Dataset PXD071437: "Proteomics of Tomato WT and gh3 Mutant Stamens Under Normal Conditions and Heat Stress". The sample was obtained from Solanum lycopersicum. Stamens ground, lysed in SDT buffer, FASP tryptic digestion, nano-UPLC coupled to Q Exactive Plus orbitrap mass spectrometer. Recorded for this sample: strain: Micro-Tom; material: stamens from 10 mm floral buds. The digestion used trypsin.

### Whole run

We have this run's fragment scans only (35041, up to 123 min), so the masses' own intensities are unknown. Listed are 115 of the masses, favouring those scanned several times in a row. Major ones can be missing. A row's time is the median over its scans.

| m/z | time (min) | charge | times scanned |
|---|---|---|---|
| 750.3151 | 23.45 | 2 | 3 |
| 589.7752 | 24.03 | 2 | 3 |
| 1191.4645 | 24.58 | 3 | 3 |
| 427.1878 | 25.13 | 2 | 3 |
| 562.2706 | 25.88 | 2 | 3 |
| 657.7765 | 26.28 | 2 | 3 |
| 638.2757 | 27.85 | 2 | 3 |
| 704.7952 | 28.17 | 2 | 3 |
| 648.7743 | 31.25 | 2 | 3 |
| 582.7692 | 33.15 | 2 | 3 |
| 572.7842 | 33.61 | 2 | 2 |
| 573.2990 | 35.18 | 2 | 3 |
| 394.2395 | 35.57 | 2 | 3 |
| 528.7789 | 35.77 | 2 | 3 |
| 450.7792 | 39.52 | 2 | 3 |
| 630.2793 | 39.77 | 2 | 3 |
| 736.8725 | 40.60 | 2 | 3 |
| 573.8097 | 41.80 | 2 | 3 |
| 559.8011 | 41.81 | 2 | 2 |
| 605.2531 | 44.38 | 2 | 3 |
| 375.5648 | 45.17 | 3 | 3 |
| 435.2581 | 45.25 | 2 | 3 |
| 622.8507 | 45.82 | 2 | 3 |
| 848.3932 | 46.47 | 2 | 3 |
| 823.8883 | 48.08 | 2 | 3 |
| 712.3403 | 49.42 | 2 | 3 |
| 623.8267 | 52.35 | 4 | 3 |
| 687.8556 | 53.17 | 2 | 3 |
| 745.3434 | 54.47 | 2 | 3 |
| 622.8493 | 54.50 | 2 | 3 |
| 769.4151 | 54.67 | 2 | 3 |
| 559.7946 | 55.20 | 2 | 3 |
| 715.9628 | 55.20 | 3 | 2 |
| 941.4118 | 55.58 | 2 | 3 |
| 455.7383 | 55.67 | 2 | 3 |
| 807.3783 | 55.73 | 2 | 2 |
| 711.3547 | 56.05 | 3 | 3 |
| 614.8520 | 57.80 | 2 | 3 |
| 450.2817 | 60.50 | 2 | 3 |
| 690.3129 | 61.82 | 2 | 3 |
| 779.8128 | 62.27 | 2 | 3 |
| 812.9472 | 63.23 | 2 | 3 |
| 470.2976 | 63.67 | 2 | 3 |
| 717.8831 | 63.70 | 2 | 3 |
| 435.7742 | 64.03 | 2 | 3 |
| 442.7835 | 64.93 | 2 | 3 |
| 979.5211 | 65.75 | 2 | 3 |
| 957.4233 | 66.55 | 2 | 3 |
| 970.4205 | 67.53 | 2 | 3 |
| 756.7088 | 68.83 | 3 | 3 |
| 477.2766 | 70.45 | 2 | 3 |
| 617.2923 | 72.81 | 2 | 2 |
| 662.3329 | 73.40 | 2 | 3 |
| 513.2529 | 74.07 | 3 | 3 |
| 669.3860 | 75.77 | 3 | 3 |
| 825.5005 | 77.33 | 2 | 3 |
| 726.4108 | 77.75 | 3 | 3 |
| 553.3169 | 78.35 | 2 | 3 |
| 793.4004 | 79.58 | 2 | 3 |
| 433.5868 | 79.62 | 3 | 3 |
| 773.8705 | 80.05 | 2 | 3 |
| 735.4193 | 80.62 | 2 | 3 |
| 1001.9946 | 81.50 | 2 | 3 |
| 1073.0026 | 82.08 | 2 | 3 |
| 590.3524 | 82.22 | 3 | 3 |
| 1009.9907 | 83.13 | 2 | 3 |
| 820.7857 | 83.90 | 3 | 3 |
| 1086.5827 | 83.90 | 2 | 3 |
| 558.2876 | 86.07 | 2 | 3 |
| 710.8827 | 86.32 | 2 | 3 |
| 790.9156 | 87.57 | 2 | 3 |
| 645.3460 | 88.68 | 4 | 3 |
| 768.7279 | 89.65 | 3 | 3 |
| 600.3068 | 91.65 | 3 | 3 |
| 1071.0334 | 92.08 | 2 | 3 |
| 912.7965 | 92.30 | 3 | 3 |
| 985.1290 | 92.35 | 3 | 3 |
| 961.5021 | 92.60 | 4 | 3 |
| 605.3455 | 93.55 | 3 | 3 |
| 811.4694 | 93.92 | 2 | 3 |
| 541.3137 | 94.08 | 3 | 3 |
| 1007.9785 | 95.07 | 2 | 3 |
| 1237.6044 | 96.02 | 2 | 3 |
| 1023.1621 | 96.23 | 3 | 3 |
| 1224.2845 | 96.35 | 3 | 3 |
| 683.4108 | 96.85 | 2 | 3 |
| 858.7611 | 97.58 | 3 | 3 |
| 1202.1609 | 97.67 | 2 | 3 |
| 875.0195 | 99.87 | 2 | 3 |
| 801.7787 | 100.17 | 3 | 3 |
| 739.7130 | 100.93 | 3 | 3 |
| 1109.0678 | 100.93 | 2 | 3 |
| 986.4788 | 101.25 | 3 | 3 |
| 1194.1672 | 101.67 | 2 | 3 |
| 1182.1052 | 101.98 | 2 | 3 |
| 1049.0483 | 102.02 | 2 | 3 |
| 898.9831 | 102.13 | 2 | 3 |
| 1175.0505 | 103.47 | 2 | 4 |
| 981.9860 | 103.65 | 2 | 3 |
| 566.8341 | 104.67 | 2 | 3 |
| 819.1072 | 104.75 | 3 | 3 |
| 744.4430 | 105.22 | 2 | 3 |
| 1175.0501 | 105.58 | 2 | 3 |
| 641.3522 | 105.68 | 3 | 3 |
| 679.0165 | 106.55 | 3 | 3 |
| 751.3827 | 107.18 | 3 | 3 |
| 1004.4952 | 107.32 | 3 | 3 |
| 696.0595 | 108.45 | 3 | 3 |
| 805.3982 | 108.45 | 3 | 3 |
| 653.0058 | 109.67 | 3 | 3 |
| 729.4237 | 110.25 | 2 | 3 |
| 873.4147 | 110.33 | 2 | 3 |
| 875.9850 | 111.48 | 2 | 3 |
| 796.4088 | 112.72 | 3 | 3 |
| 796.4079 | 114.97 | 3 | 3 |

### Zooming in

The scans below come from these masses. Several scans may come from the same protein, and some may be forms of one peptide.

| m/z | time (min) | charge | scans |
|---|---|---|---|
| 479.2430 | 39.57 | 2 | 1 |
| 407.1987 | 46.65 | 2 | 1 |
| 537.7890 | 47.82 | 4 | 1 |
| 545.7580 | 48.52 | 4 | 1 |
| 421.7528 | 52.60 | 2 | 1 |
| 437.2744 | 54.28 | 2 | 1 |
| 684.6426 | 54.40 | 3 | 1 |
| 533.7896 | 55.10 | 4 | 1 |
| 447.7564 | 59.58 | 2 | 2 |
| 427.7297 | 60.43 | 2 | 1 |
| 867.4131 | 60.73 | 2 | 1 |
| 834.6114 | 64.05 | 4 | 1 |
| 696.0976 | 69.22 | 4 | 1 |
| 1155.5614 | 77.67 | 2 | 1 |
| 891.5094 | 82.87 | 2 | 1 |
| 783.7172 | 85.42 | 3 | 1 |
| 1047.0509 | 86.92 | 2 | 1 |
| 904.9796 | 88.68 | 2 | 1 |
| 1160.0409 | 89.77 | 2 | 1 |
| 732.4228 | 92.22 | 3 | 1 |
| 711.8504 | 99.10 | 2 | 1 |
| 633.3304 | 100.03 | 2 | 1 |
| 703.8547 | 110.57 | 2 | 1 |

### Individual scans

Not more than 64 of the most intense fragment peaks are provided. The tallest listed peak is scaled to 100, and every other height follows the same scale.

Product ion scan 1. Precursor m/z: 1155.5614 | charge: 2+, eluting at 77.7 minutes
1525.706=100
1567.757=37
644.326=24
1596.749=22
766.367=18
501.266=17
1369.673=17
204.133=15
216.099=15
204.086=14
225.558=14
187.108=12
Potential peptides:
1. SVTNVNVAPSNWQFGQTFEGK | 0.90
Peak assignments: 187.108 (b2), 204.133 (y2), 216.099 (TN internal), 501.266 (b5), 766.367 (y7), 1525.706 (y13), 1596.749 (y14)

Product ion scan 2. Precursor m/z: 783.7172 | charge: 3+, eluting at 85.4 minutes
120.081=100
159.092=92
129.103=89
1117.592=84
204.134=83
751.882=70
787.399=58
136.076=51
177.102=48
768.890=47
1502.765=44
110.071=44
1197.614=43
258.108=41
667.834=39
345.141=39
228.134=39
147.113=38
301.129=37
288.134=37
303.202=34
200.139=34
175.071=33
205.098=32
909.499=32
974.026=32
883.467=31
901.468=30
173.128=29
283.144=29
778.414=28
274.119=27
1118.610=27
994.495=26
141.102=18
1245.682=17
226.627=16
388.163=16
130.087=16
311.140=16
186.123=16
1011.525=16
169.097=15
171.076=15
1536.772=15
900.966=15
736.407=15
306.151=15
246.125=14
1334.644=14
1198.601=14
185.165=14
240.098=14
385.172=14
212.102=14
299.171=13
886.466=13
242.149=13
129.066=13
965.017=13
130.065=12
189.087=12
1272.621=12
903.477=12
Potential peptides:
1. SSTSWNIAPAHWQFGQTFVGK | 0.99
Peak assignments: 110.071 (immonium H), 120.081 (immonium F), 129.103 (y1-H2O), 130.087 (y1-NH3), 141.102 (AP-CO internal), 147.113 (y1), 159.092 (immonium W), 169.097 (AP internal), 171.076 (ST-H2O internal), 175.071 (b2), 177.102 (FG-CO internal), 186.123 (y2-H2O), 189.087 (ST internal), 200.139 (NI-CO internal), 204.134 (y2), 205.098 (FG internal), 228.134 (NI internal), 246.125 (SW-CO internal), 258.108 (b3-H2O), 274.119 (SW internal), 299.171 (NIA internal), 301.129 (WN internal), 303.202 (y3), 345.141 (b4-H2O), 388.163 (SWN internal), 667.834 (y11++), 751.882 (y13++), 787.399 (y14++), 883.467 (y8), 900.966 (y16++), 901.468 (y16++ isotope), 994.495 (y9-NH3), 1011.525 (y9), 1197.614 (y10), 1502.765 (y13)

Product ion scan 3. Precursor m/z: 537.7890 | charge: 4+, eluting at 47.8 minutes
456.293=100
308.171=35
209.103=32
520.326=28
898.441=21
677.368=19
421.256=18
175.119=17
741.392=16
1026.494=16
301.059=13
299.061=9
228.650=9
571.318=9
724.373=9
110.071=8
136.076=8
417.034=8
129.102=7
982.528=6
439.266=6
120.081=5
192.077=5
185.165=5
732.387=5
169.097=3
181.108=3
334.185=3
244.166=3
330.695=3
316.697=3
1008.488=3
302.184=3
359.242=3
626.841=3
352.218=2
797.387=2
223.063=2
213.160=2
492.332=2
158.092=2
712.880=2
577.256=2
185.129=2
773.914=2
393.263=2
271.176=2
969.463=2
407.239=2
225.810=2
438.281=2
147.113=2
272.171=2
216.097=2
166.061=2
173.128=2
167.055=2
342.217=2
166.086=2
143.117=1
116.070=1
Potential peptides:
1. AHVIVM(ox)GATNRPNSIDPALR | 0.99
Peak assignments: 110.071 (immonium H), 158.092 (y1-NH3), 169.097 (PA internal), 175.119 (y1), 181.108 (a2), 185.129 (AL internal), 185.165 (VI-CO internal), 209.103 (b2), 213.160 (VI internal), 216.097 (TN internal), 228.650 (y4++), 271.176 (y2-NH3), 308.171 (b3), 334.185 (b6++), 342.217 (y3-NH3), 359.242 (y3), 393.263 (a4), 421.256 (b4), 438.281 (y4-H2O), 439.266 (y4-NH3), 456.293 (y4), 492.332 (a5), 520.326 (b5), 571.318 (y5), 626.841 (y11++), 677.368 (y12++), 712.880 (y13++), 724.373 (b7), 732.387 (y14-H2O++), 741.392 (y14++), 982.528 (y9)

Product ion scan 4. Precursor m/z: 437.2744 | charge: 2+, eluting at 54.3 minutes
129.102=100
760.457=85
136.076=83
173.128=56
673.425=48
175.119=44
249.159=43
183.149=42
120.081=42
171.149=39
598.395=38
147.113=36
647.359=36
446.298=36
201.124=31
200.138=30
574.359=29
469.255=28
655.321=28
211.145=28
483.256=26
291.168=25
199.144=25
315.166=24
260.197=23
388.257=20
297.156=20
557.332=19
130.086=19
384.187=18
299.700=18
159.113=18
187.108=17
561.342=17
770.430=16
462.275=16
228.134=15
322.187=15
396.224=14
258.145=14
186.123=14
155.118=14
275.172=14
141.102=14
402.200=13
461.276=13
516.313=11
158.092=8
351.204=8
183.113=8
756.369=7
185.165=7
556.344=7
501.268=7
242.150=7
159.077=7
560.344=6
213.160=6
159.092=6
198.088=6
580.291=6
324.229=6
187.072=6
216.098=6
Potential peptides:
1. LSVQSVIK | 0.99
Peak assignments: 129.102 (y1-H2O), 130.086 (y1-NH3), 147.113 (y1), 173.128 (a2), 183.113 (b2-H2O), 201.124 (b2), 260.197 (y2), 297.156 (SVQ-H2O internal), 315.166 (SVQ internal), 402.200 (SVQS internal), 446.298 (y4), 556.344 (y5-H2O), 557.332 (y5-NH3), 574.359 (y5), 673.425 (y6), 760.457 (y7)

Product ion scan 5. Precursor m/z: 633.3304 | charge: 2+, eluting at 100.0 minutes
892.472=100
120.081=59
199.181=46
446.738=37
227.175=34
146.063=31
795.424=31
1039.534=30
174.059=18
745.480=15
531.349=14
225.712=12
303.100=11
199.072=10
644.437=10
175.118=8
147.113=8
Potential peptides:
1. (ac)-MESMTLTGLLK | 0.95
Peak assignments: 146.063 (a1), 147.113 (y1), 174.059 (b1), 303.100 (b2), 531.349 (y5), 644.437 (y6), 745.480 (y7)

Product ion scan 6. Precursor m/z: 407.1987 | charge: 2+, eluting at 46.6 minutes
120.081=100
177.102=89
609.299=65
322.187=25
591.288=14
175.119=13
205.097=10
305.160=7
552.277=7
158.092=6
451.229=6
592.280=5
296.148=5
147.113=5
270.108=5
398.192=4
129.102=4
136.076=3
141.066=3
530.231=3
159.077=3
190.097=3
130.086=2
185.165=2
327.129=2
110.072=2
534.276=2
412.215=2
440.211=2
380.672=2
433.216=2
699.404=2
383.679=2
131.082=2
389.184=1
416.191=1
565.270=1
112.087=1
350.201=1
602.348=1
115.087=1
Potential peptides:
1. GFGTEFR | 0.99
Peak assignments: 112.087 (immonium R-NH3), 120.081 (immonium F), 131.082 (GT-CO internal), 141.066 (GT-H2O internal), 158.092 (y1-NH3), 159.077 (GT internal), 175.119 (y1), 177.102 (a2), 205.097 (b2), 296.148 (y5-H2O++), 305.160 (y2-NH3), 322.187 (y2), 398.192 (p-H2O++), 433.216 (y3-H2O), 451.229 (y3), 552.277 (y4), 591.288 (y5-H2O), 609.299 (y5)

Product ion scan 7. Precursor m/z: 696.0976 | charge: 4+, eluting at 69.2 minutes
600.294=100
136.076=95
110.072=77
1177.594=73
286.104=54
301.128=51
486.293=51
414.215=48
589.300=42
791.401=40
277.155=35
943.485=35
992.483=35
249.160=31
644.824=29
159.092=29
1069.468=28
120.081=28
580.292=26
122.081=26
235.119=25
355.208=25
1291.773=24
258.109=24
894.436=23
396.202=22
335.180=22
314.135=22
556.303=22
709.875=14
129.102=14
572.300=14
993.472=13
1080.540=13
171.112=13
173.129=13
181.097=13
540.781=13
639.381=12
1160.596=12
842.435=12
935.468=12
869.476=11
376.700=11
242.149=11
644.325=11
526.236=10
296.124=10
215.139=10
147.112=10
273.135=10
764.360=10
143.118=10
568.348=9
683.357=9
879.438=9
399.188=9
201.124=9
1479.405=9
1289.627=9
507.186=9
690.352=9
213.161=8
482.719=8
Potential peptides:
1. HYIWPTDSSLYLQPHTSVVSDAHK | 0.99
Peak assignments: 110.072 (immonium H), 129.102 (y1-H2O), 136.076 (immonium Y), 147.112 (y1), 159.092 (immonium W), 173.129 (SL-CO internal), 201.124 (SL internal), 235.119 (PH internal), 242.149 (LQ internal), 249.160 (YI-CO internal), 273.135 (a2), 277.155 (YI internal), 296.124 (PTD-H2O internal), 301.128 (b2), 314.135 (PTD internal), 355.208 (y3), 396.202 (b3-H2O), 414.215 (b3), 540.781 (y10++), 572.300 (a4), 580.292 (y11-H2O++), 589.300 (y11++), 600.294 (b4), 644.325 (y12-H2O++), 644.824 (y12-NH3++), 709.875 (y13++), 791.401 (y14++), 842.435 (y8), 943.485 (y9), 992.483 (y18++), 1069.468 (b9-H2O), 1080.540 (y10), 1177.594 (y11)

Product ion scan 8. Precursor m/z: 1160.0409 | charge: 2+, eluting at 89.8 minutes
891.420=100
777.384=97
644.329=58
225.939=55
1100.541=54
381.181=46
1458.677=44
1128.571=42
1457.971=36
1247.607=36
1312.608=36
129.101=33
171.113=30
Potential peptides:
1. AVANETGAFFFC(cam)INGPEIM(ox)SK | 0.90
Peak assignments: 129.101 (y1-H2O), 171.113 (b2), 381.181 (y3), 777.384 (y7), 891.420 (y8), 1100.541 (y10-CH4SO), 1247.607 (y11-CH4SO), 1458.677 (y12)

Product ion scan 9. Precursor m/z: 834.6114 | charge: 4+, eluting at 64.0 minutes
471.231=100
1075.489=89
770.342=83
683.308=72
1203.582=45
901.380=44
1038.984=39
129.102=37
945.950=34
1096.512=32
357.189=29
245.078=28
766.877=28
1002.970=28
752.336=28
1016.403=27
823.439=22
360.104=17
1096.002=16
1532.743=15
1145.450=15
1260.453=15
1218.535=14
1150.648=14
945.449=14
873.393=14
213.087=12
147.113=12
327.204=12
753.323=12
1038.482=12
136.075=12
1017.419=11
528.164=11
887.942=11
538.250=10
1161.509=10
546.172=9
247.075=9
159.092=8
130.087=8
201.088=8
Potential peptides:
1. RAENPDSMDEDADDEISEIKPAHFEESMK | 0.99
Peak assignments: 129.102 (y1-H2O), 130.087 (y1-NH3), 147.113 (y1), 201.088 (AE internal), 213.087 (PD internal), 245.078 (DE internal), 247.075 (MD internal), 357.189 (b3), 360.104 (DED internal), 471.231 (b4), 538.250 (y9++), 683.308 (b6), 752.336 (b7-H2O), 753.323 (b7-NH3), 766.877 (y13++), 770.342 (b7), 873.393 (a8), 887.942 (y15++), 901.380 (b8), 945.449 (y16++), 1002.970 (y17++), 1016.403 (b9), 1038.482 (y18++), 1075.489 (y9), 1096.002 (y19++), 1096.512 (y19++ isotope), 1145.450 (b10), 1203.582 (y10), 1532.743 (y13)

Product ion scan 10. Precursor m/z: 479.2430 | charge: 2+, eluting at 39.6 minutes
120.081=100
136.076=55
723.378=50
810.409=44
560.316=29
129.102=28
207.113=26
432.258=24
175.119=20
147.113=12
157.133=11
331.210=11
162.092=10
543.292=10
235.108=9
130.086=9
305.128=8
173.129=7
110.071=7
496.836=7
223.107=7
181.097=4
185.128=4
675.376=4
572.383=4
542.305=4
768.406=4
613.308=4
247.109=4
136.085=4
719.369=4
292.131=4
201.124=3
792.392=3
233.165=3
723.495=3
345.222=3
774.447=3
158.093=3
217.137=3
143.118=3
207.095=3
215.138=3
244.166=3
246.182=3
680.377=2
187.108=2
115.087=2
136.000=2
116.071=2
Potential peptides:
1. FSYQTGVR | 0.99
Peak assignments: 120.081 (immonium F), 136.076 (immonium Y), 158.093 (y1-NH3), 175.119 (y1), 207.113 (a2), 235.108 (b2), 292.131 (YQ internal), 331.210 (y3), 432.258 (y4), 542.305 (y5-H2O), 543.292 (y5-NH3), 560.316 (y5), 723.378 (y6), 792.392 (y7-H2O), 810.409 (y7)

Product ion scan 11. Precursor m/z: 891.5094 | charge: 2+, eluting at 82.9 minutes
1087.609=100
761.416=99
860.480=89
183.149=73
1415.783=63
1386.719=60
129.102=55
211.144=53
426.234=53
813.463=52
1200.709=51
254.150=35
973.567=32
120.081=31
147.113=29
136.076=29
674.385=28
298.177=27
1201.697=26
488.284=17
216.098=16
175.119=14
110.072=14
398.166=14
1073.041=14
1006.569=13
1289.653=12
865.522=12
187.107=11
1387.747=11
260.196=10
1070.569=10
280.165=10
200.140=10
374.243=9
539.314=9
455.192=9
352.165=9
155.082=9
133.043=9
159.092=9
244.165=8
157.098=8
Potential peptides:
1. GVPLSQLNLVSSVNNIK | 0.99
Peak assignments: 129.102 (a2), 147.113 (y1), 157.098 (b2), 183.149 (PL-CO internal), 187.107 (VS internal), 211.144 (PL internal), 216.098 (SQ internal), 254.150 (b3), 260.196 (y2), 280.165 (PLS-H2O internal), 298.177 (PLS internal), 374.243 (y3), 426.234 (PLSQ internal), 488.284 (y4), 674.385 (y6), 761.416 (y7), 813.463 (y15++), 860.480 (y8), 973.567 (y9), 1070.569 (y10-NH3), 1087.609 (y10), 1200.709 (y11), 1415.783 (y13)

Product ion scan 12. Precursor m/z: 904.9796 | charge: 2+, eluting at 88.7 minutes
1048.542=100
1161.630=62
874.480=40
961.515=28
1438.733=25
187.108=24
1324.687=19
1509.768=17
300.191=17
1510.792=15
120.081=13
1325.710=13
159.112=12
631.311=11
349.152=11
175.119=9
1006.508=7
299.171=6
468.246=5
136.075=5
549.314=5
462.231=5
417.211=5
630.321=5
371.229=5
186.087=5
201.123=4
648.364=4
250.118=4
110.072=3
Potential peptides:
1. SVIANYISSPEVNFLR | 0.99
Peak assignments: 120.081 (immonium F), 136.075 (immonium Y), 159.112 (a2), 175.119 (y1), 186.087 (AN internal), 187.108 (b2), 201.123 (IS internal), 299.171 (IAN internal), 300.191 (b3), 349.152 (ANY internal), 371.229 (b4), 468.246 (b5-NH3), 549.314 (y4), 630.321 (b6-H2O), 631.311 (b6-NH3), 874.480 (y7), 961.515 (y8), 1048.542 (y9), 1161.630 (y10), 1324.687 (y11), 1438.733 (y12), 1509.768 (y13)

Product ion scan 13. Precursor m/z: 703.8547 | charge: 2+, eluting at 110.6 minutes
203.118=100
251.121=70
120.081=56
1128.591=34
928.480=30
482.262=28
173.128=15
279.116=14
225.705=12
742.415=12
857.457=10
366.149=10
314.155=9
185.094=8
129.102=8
Potential peptides:
1. FMSLADFLTFSK | 0.99
Peak assignments: 120.081 (immonium F), 129.102 (y1-H2O), 251.121 (a2), 279.116 (b2), 366.149 (b3), 482.262 (y4), 742.415 (y6), 928.480 (y8), 1128.591 (y10)

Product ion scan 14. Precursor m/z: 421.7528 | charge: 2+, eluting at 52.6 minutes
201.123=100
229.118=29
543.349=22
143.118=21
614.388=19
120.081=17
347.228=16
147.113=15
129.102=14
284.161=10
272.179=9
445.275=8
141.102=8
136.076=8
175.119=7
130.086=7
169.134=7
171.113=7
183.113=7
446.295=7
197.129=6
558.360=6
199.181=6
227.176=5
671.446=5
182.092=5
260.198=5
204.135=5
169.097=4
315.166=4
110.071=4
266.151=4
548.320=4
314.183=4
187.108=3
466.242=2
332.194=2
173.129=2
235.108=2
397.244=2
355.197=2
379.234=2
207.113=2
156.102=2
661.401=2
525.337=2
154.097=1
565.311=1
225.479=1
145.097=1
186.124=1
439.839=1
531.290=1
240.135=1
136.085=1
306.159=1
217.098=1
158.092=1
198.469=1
Potential peptides:
1. DLAPVSLK | 0.99
Peak assignments: 129.102 (y1-H2O), 130.086 (y1-NH3), 141.102 (AP-CO internal), 147.113 (y1), 169.097 (AP internal), 169.134 (PV-CO internal), 187.108 (VS internal), 197.129 (PV internal), 201.123 (a2), 229.118 (b2), 260.198 (y2), 266.151 (PVS-H2O internal), 272.179 (y5++), 284.161 (PVS internal), 347.228 (y3), 355.197 (APVS internal), 397.244 (PVSL internal), 446.295 (y4), 525.337 (y5-H2O), 543.349 (y5), 614.388 (y6)

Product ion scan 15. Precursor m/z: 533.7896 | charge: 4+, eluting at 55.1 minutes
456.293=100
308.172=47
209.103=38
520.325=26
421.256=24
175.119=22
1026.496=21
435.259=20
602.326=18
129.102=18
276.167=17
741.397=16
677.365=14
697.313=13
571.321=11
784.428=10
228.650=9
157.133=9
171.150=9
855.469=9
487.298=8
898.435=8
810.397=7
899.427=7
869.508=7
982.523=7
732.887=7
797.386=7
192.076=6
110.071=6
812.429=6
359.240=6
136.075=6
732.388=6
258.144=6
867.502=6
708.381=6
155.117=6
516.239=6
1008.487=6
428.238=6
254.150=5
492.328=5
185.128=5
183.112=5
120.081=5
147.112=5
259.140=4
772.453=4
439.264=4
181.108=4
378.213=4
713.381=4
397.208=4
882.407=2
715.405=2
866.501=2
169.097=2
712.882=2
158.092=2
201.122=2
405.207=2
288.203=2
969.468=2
Against scan 3, this peptide measures about 16.00 Da lighter. Shared peaks include scan 3's y3, y4, y4++, y5, y9, y12++, y13++ and y14++. Shifted by that mass: that scan's b7 to 708.381.
Potential peptides:
1. AHVIVMGATNRPNSIDPALR | 0.99
Peak assignments: 110.071 (immonium H), 157.133 (AL-CO internal), 158.092 (y1-NH3), 169.097 (PA internal), 175.119 (y1), 181.108 (a2), 183.112 (SI-H2O internal), 185.128 (AL internal), 201.122 (SI internal), 209.103 (b2), 228.650 (y4++), 288.203 (y2), 308.172 (b3), 359.240 (y3), 397.208 (IDPA internal), 421.256 (b4), 439.264 (y4-NH3), 456.293 (y4), 492.328 (a5), 520.325 (b5), 571.321 (y5), 677.365 (y12++), 708.381 (b7), 712.882 (y13++), 732.388 (y14-H2O++), 732.887 (y14-NH3++), 741.397 (y14++), 982.523 (y9)

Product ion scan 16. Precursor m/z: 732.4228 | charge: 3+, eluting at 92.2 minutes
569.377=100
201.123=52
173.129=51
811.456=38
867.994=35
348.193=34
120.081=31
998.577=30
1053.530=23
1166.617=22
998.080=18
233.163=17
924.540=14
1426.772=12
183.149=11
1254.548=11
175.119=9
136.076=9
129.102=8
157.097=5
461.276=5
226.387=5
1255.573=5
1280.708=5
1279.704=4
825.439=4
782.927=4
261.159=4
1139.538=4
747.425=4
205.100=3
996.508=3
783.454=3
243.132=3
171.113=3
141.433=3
Potential peptides:
1. TVFIIGATNRPDIIDPALLR | 0.90
Peak assignments: 120.081 (immonium F), 171.113 (IG internal), 173.129 (a2), 175.119 (y1), 201.123 (b2), 233.163 (FI-CO internal), 261.159 (FI internal), 348.193 (b3), 461.276 (b4), 569.377 (y5), 747.425 (y13++), 811.456 (y15++), 867.994 (y16++), 924.540 (y17++), 998.080 (y18++), 998.577 (y18++ isotope)

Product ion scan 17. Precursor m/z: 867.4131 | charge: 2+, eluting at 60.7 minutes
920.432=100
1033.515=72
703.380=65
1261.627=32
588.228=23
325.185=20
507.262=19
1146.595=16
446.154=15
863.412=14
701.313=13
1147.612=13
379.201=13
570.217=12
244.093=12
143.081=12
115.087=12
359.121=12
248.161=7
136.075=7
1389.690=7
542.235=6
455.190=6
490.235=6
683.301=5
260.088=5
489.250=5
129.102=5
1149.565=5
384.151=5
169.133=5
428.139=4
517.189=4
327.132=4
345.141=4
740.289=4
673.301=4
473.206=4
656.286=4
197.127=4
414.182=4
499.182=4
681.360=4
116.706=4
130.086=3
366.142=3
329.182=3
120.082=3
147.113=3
Potential peptides:
1. AASDGADIIGC(cam)PVQMTK | 0.99
Peak assignments: 115.087 (a2), 129.102 (y1-H2O), 130.086 (y1-NH3), 143.081 (b2), 147.113 (y1), 169.133 (PV-CO internal), 197.127 (PV internal), 244.093 (DGA internal), 248.161 (y2), 260.088 (SDG internal), 325.185 (PVQ internal), 327.132 (b4-H2O), 345.141 (b4), 359.121 (DGAD internal), 379.201 (y3), 384.151 (b5-H2O), 414.182 (GC(cam)PV internal), 455.190 (b6-H2O), 489.250 (y4-H2O), 490.235 (y4-NH3), 507.262 (y4), 570.217 (b7-H2O), 588.228 (b7), 683.301 (b8-H2O), 701.313 (b8), 703.380 (y6), 863.412 (y7), 920.432 (y8), 1033.515 (y9), 1146.595 (y10), 1261.627 (y11), 1389.690 (y13)

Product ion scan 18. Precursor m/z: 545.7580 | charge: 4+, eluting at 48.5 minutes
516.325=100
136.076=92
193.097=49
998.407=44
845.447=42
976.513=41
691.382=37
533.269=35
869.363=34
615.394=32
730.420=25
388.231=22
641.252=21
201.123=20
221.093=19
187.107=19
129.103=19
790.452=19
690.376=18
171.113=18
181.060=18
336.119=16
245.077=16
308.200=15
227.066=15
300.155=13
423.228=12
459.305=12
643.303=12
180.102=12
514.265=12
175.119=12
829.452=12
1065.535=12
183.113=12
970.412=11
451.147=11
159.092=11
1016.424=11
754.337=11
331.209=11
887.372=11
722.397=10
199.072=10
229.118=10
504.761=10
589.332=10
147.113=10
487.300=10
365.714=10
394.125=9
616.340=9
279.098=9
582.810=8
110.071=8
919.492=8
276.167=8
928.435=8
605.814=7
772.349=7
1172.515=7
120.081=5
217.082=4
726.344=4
Potential peptides:
1. EDEERLDEVGYDDVGGVRK | 0.99
Peak assignments: 129.103 (y1-H2O), 136.076 (immonium Y), 147.113 (y1), 193.097 (GY-CO internal), 201.123 (LD-CO internal), 217.082 (a2), 221.093 (GY internal), 227.066 (b2-H2O), 229.118 (LD internal), 245.077 (b2), 279.098 (YD internal), 308.200 (y6++), 336.119 (GYD internal), 365.714 (y7++), 394.125 (YDD internal), 423.228 (y8++), 451.147 (GYDD internal), 459.305 (y4), 504.761 (y9++), 514.265 (ERLD internal), 516.325 (y5), 533.269 (y10++), 582.810 (y11++), 615.394 (y6), 641.252 (b5-H2O), 730.420 (y7), 754.337 (b6-H2O), 772.349 (b6), 845.447 (y8), 869.363 (b7-H2O), 887.372 (b7), 998.407 (b8-H2O), 1016.424 (b8), 1065.535 (y10), 1172.515 (b10)

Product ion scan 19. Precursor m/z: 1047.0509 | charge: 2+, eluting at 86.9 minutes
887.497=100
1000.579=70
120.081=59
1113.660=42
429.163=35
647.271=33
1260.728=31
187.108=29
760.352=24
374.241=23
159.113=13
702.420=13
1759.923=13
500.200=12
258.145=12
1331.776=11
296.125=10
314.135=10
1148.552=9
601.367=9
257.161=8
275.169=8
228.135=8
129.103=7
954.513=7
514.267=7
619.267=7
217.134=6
Potential peptides:
1. SVFPSEDAFIIGQTNIVQK | 0.99
Peak assignments: 120.081 (immonium F), 129.103 (y1-H2O), 159.113 (a2), 187.108 (b2), 228.135 (NI internal), 257.161 (y2-H2O), 258.145 (y2-NH3), 275.169 (y2), 296.125 (PSE-H2O internal), 314.135 (PSE internal), 374.241 (y3), 429.163 (PSED internal), 500.200 (PSEDA internal), 601.367 (y5), 647.271 (PSEDAF internal), 702.420 (y6), 887.497 (y8), 1000.579 (y9), 1113.660 (y10), 1260.728 (y11), 1331.776 (y12), 1759.923 (y16)

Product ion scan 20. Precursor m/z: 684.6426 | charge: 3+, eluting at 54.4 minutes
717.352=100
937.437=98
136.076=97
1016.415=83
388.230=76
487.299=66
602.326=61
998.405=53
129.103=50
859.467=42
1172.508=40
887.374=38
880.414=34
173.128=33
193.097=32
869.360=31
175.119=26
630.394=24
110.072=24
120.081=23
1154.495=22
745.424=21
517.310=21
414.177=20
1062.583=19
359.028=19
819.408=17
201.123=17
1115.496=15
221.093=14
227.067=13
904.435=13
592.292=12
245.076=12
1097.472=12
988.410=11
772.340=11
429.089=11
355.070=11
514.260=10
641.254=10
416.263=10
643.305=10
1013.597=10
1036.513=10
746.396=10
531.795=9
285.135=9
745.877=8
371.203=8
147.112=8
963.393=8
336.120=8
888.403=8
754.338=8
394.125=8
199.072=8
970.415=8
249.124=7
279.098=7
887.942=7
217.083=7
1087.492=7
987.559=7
Against scan 18, this peptide measures about 128.10 Da lighter. Shared peaks include that scan's b2, b6, b7, b8 and b10. Shifted by that mass: that scan's y5 to 388.230 (y4 here), y6 to 487.299 (y5 here), y7 to 602.326 (y6 here), y8 to 717.352 (y7 here), y10 to 937.437 (y9 here).
Potential peptides:
1. EDEERLDEVGYDDVGGVR | 0.99
Peak assignments: 136.076 (immonium Y), 175.119 (y1), 193.097 (GY-CO internal), 217.083 (a2), 221.093 (GY internal), 227.067 (b2-H2O), 245.076 (b2), 279.098 (YD internal), 336.120 (GYD internal), 371.203 (y4-NH3), 388.230 (y4), 394.125 (YDD internal), 487.299 (y5), 514.260 (ERLD internal), 602.326 (y6), 641.254 (b5-H2O), 717.352 (y7), 754.338 (b6-H2O), 772.340 (b6), 869.360 (b7-H2O), 880.414 (y8), 887.374 (b7), 904.435 (y16++), 937.437 (y9), 998.405 (b8-H2O), 1016.415 (b8), 1036.513 (y10), 1087.492 (a9), 1097.472 (b9-H2O), 1115.496 (b9), 1154.495 (b10-H2O), 1172.508 (b10)

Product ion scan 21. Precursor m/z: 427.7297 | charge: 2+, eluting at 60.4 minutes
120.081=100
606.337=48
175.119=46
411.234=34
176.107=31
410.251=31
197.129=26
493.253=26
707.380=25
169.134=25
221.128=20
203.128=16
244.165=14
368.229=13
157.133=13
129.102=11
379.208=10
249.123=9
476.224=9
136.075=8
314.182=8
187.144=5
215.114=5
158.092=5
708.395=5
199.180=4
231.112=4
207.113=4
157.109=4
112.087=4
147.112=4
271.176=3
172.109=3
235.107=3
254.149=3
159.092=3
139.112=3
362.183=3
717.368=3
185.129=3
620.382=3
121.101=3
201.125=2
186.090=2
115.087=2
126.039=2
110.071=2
Potential peptides:
1. FTINGFR | 0.99
Peak assignments: 112.087 (immonium R-NH3), 120.081 (immonium F), 157.109 (y1-H2O), 158.092 (y1-NH3), 175.119 (y1), 221.128 (a2), 231.112 (b2-H2O), 249.123 (b2), 362.183 (y3-NH3), 379.208 (y3), 476.224 (y4-NH3), 493.253 (y4), 606.337 (y5), 707.380 (y6)

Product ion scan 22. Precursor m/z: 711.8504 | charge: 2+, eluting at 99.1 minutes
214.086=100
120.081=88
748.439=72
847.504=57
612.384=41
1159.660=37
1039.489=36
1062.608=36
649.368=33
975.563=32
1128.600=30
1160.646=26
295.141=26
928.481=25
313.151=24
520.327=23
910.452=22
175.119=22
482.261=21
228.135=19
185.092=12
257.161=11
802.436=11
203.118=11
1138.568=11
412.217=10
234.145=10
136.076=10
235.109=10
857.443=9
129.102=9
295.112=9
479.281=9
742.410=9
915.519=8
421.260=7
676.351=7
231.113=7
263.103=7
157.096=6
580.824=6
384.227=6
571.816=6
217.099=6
Compared with scan 13, the neutral mass is about 15.99 Da heavier. Shared peaks include scan 13's y4, y6, y8 and y10. Shifted by that mass: that scan's b2 to 295.112.
Potential peptides:
1. FM(ox)SLADFLTFSK | 0.99
Peak assignments: 120.081 (immonium F), 129.102 (y1-H2O), 231.113 (b2-CH4SO), 234.145 (y2), 295.112 (b2), 482.261 (y4), 742.410 (y6), 857.443 (y7), 928.481 (y8), 1128.600 (y10)
Probably co-isolated: FDPSQVVEVFVR, 2+, precursor 711.38. Ions: 175.119 (y1), 263.103 (b2), 421.260 (y3), 520.327 (y4), 649.368 (y5), 748.439 (y6), 847.504 (y7), 975.563 (y8)

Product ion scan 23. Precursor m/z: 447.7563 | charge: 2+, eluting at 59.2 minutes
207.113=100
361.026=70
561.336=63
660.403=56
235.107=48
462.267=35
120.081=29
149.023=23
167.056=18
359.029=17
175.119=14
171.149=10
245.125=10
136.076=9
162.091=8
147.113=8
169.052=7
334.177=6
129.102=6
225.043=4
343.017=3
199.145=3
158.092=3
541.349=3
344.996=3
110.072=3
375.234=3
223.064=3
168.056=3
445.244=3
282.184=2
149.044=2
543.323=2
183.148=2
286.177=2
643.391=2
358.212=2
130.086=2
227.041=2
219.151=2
Potential peptides:
1. SFVVSLSR | 0.99
Peak assignments: 120.081 (immonium F), 158.092 (y1-NH3), 171.149 (VV-CO internal), 175.119 (y1), 199.145 (VV internal), 207.113 (a2), 235.107 (b2), 245.125 (y2-NH3), 286.177 (VVS internal), 334.177 (b3), 358.212 (y3-NH3), 375.234 (y3), 445.244 (y4-NH3), 462.267 (y4), 543.323 (y5-H2O), 561.336 (y5), 660.403 (y6)

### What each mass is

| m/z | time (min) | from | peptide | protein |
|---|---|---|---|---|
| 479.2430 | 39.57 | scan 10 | FSYQTGVR | RNA helicase (A0A3Q7FK90) |
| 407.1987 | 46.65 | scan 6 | GFGTEFR | Cell division cycle protein 48 homolog (A0A3Q7HWE0) |
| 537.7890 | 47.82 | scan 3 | AHVIVM(ox)GATNRPNSIDPALR | Cell division cycle protein 48 homolog (A0A3Q7HWE0) |
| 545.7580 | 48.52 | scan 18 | EDEERLDEVGYDDVGGVRK | Cell division cycle protein 48 homolog (A0A3Q7HWE0) |
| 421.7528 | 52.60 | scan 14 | DLAPVSLK | glycerophosphodiester phosphodiesterase (A0A3Q7HFP1) |
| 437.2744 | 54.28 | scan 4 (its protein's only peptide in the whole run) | LSVQSVIK | Protein EXORDIUM-like 3 (A0A3Q7FN83) (rests on one peptide) |
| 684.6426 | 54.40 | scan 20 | EDEERLDEVGYDDVGGVR | Cell division cycle protein 48 homolog (A0A3Q7HWE0) |
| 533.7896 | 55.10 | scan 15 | AHVIVMGATNRPNSIDPALR | Cell division cycle protein 48 homolog (A0A3Q7HWE0) |
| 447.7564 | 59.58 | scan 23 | SFVVSLSR | glycerophosphodiester phosphodiesterase (A0A3Q7HFP1) |
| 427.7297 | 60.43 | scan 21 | FTINGFR | EXPA4 |
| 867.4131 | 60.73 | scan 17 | AASDGADIIGC(cam)PVQMTK | glycerophosphodiester phosphodiesterase (A0A3Q7HFP1) |
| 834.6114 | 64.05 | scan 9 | RAENPDSMDEDADDEISEIKPAHFEESMK | Cell division cycle protein 48 homolog (A0A3Q7HWE0) |
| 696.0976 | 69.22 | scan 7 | HYIWPTDSSLYLQPHTSVVSDAHK | glycerophosphodiester phosphodiesterase (A0A3Q7HFP1) |
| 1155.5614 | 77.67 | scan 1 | SVTNVNVAPSNWQFGQTFEGK | EXPA4 |
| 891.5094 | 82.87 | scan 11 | GVPLSQLNLVSSVNNIK | Oxalate--CoA ligase (A0A3Q7G3R4) |
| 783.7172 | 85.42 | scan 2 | SSTSWNIAPAHWQFGQTFVGK | a variant or close relative of EXPA4 |
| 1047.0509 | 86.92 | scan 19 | SVFPSEDAFIIGQTNIVQK | glycerophosphodiester phosphodiesterase (A0A3Q7HFP1) |
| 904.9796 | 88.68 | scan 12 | SVIANYISSPEVNFLR | glycerophosphodiester phosphodiesterase (A0A3Q7HFP1) |
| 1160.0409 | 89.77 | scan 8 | AVANETGAFFFC(cam)INGPEIM(ox)SK | Cell division cycle protein 48 homolog (A0A3Q7HWE0) |
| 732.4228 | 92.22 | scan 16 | TVFIIGATNRPDIIDPALLR | Cell division cycle protein 48 homolog (A0A3Q7HWE0) |
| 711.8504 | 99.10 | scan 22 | FM(ox)SLADFLTFSK | glycerophosphodiester phosphodiesterase (A0A3Q7HFP1) |
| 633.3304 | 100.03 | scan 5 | (ac)-MESMTLTGLLK | Oxalate--CoA ligase (A0A3Q7G3R4) |
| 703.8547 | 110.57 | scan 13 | FMSLADFLTFSK | glycerophosphodiester phosphodiesterase (A0A3Q7HFP1) |

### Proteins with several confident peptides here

- Scans 1, 2 and 21: 3 peptides of Expansin (EXPA4, Q9ZP32) or of its close relatives.
- Scans 3, 6, 8, 9, 15, 16, 18 and 20: 7 peptides of Cell division cycle protein 48 homolog (LOC101266129, A0A3Q7HWE0). These scans cover residues 197-215, 261-281, 343-362, 620-639, 717-745 and 771-777 of its 805 residues.
- Scans 5 and 11: 2 peptides of Oxalate--CoA ligase (LOC101251259, A0A3Q7G3R4). These scans cover residues 1-11 and 178-194 of its 523 residues.
- Scans 7, 12, 13, 14, 17, 19, 22 and 23: 7 peptides of glycerophosphodiester phosphodiesterase (LOC101262834, A0A3Q7HFP1). These scans cover residues 129-136, 187-210, 263-286, 379-395, 472-483 and 580-598 of its 753 residues.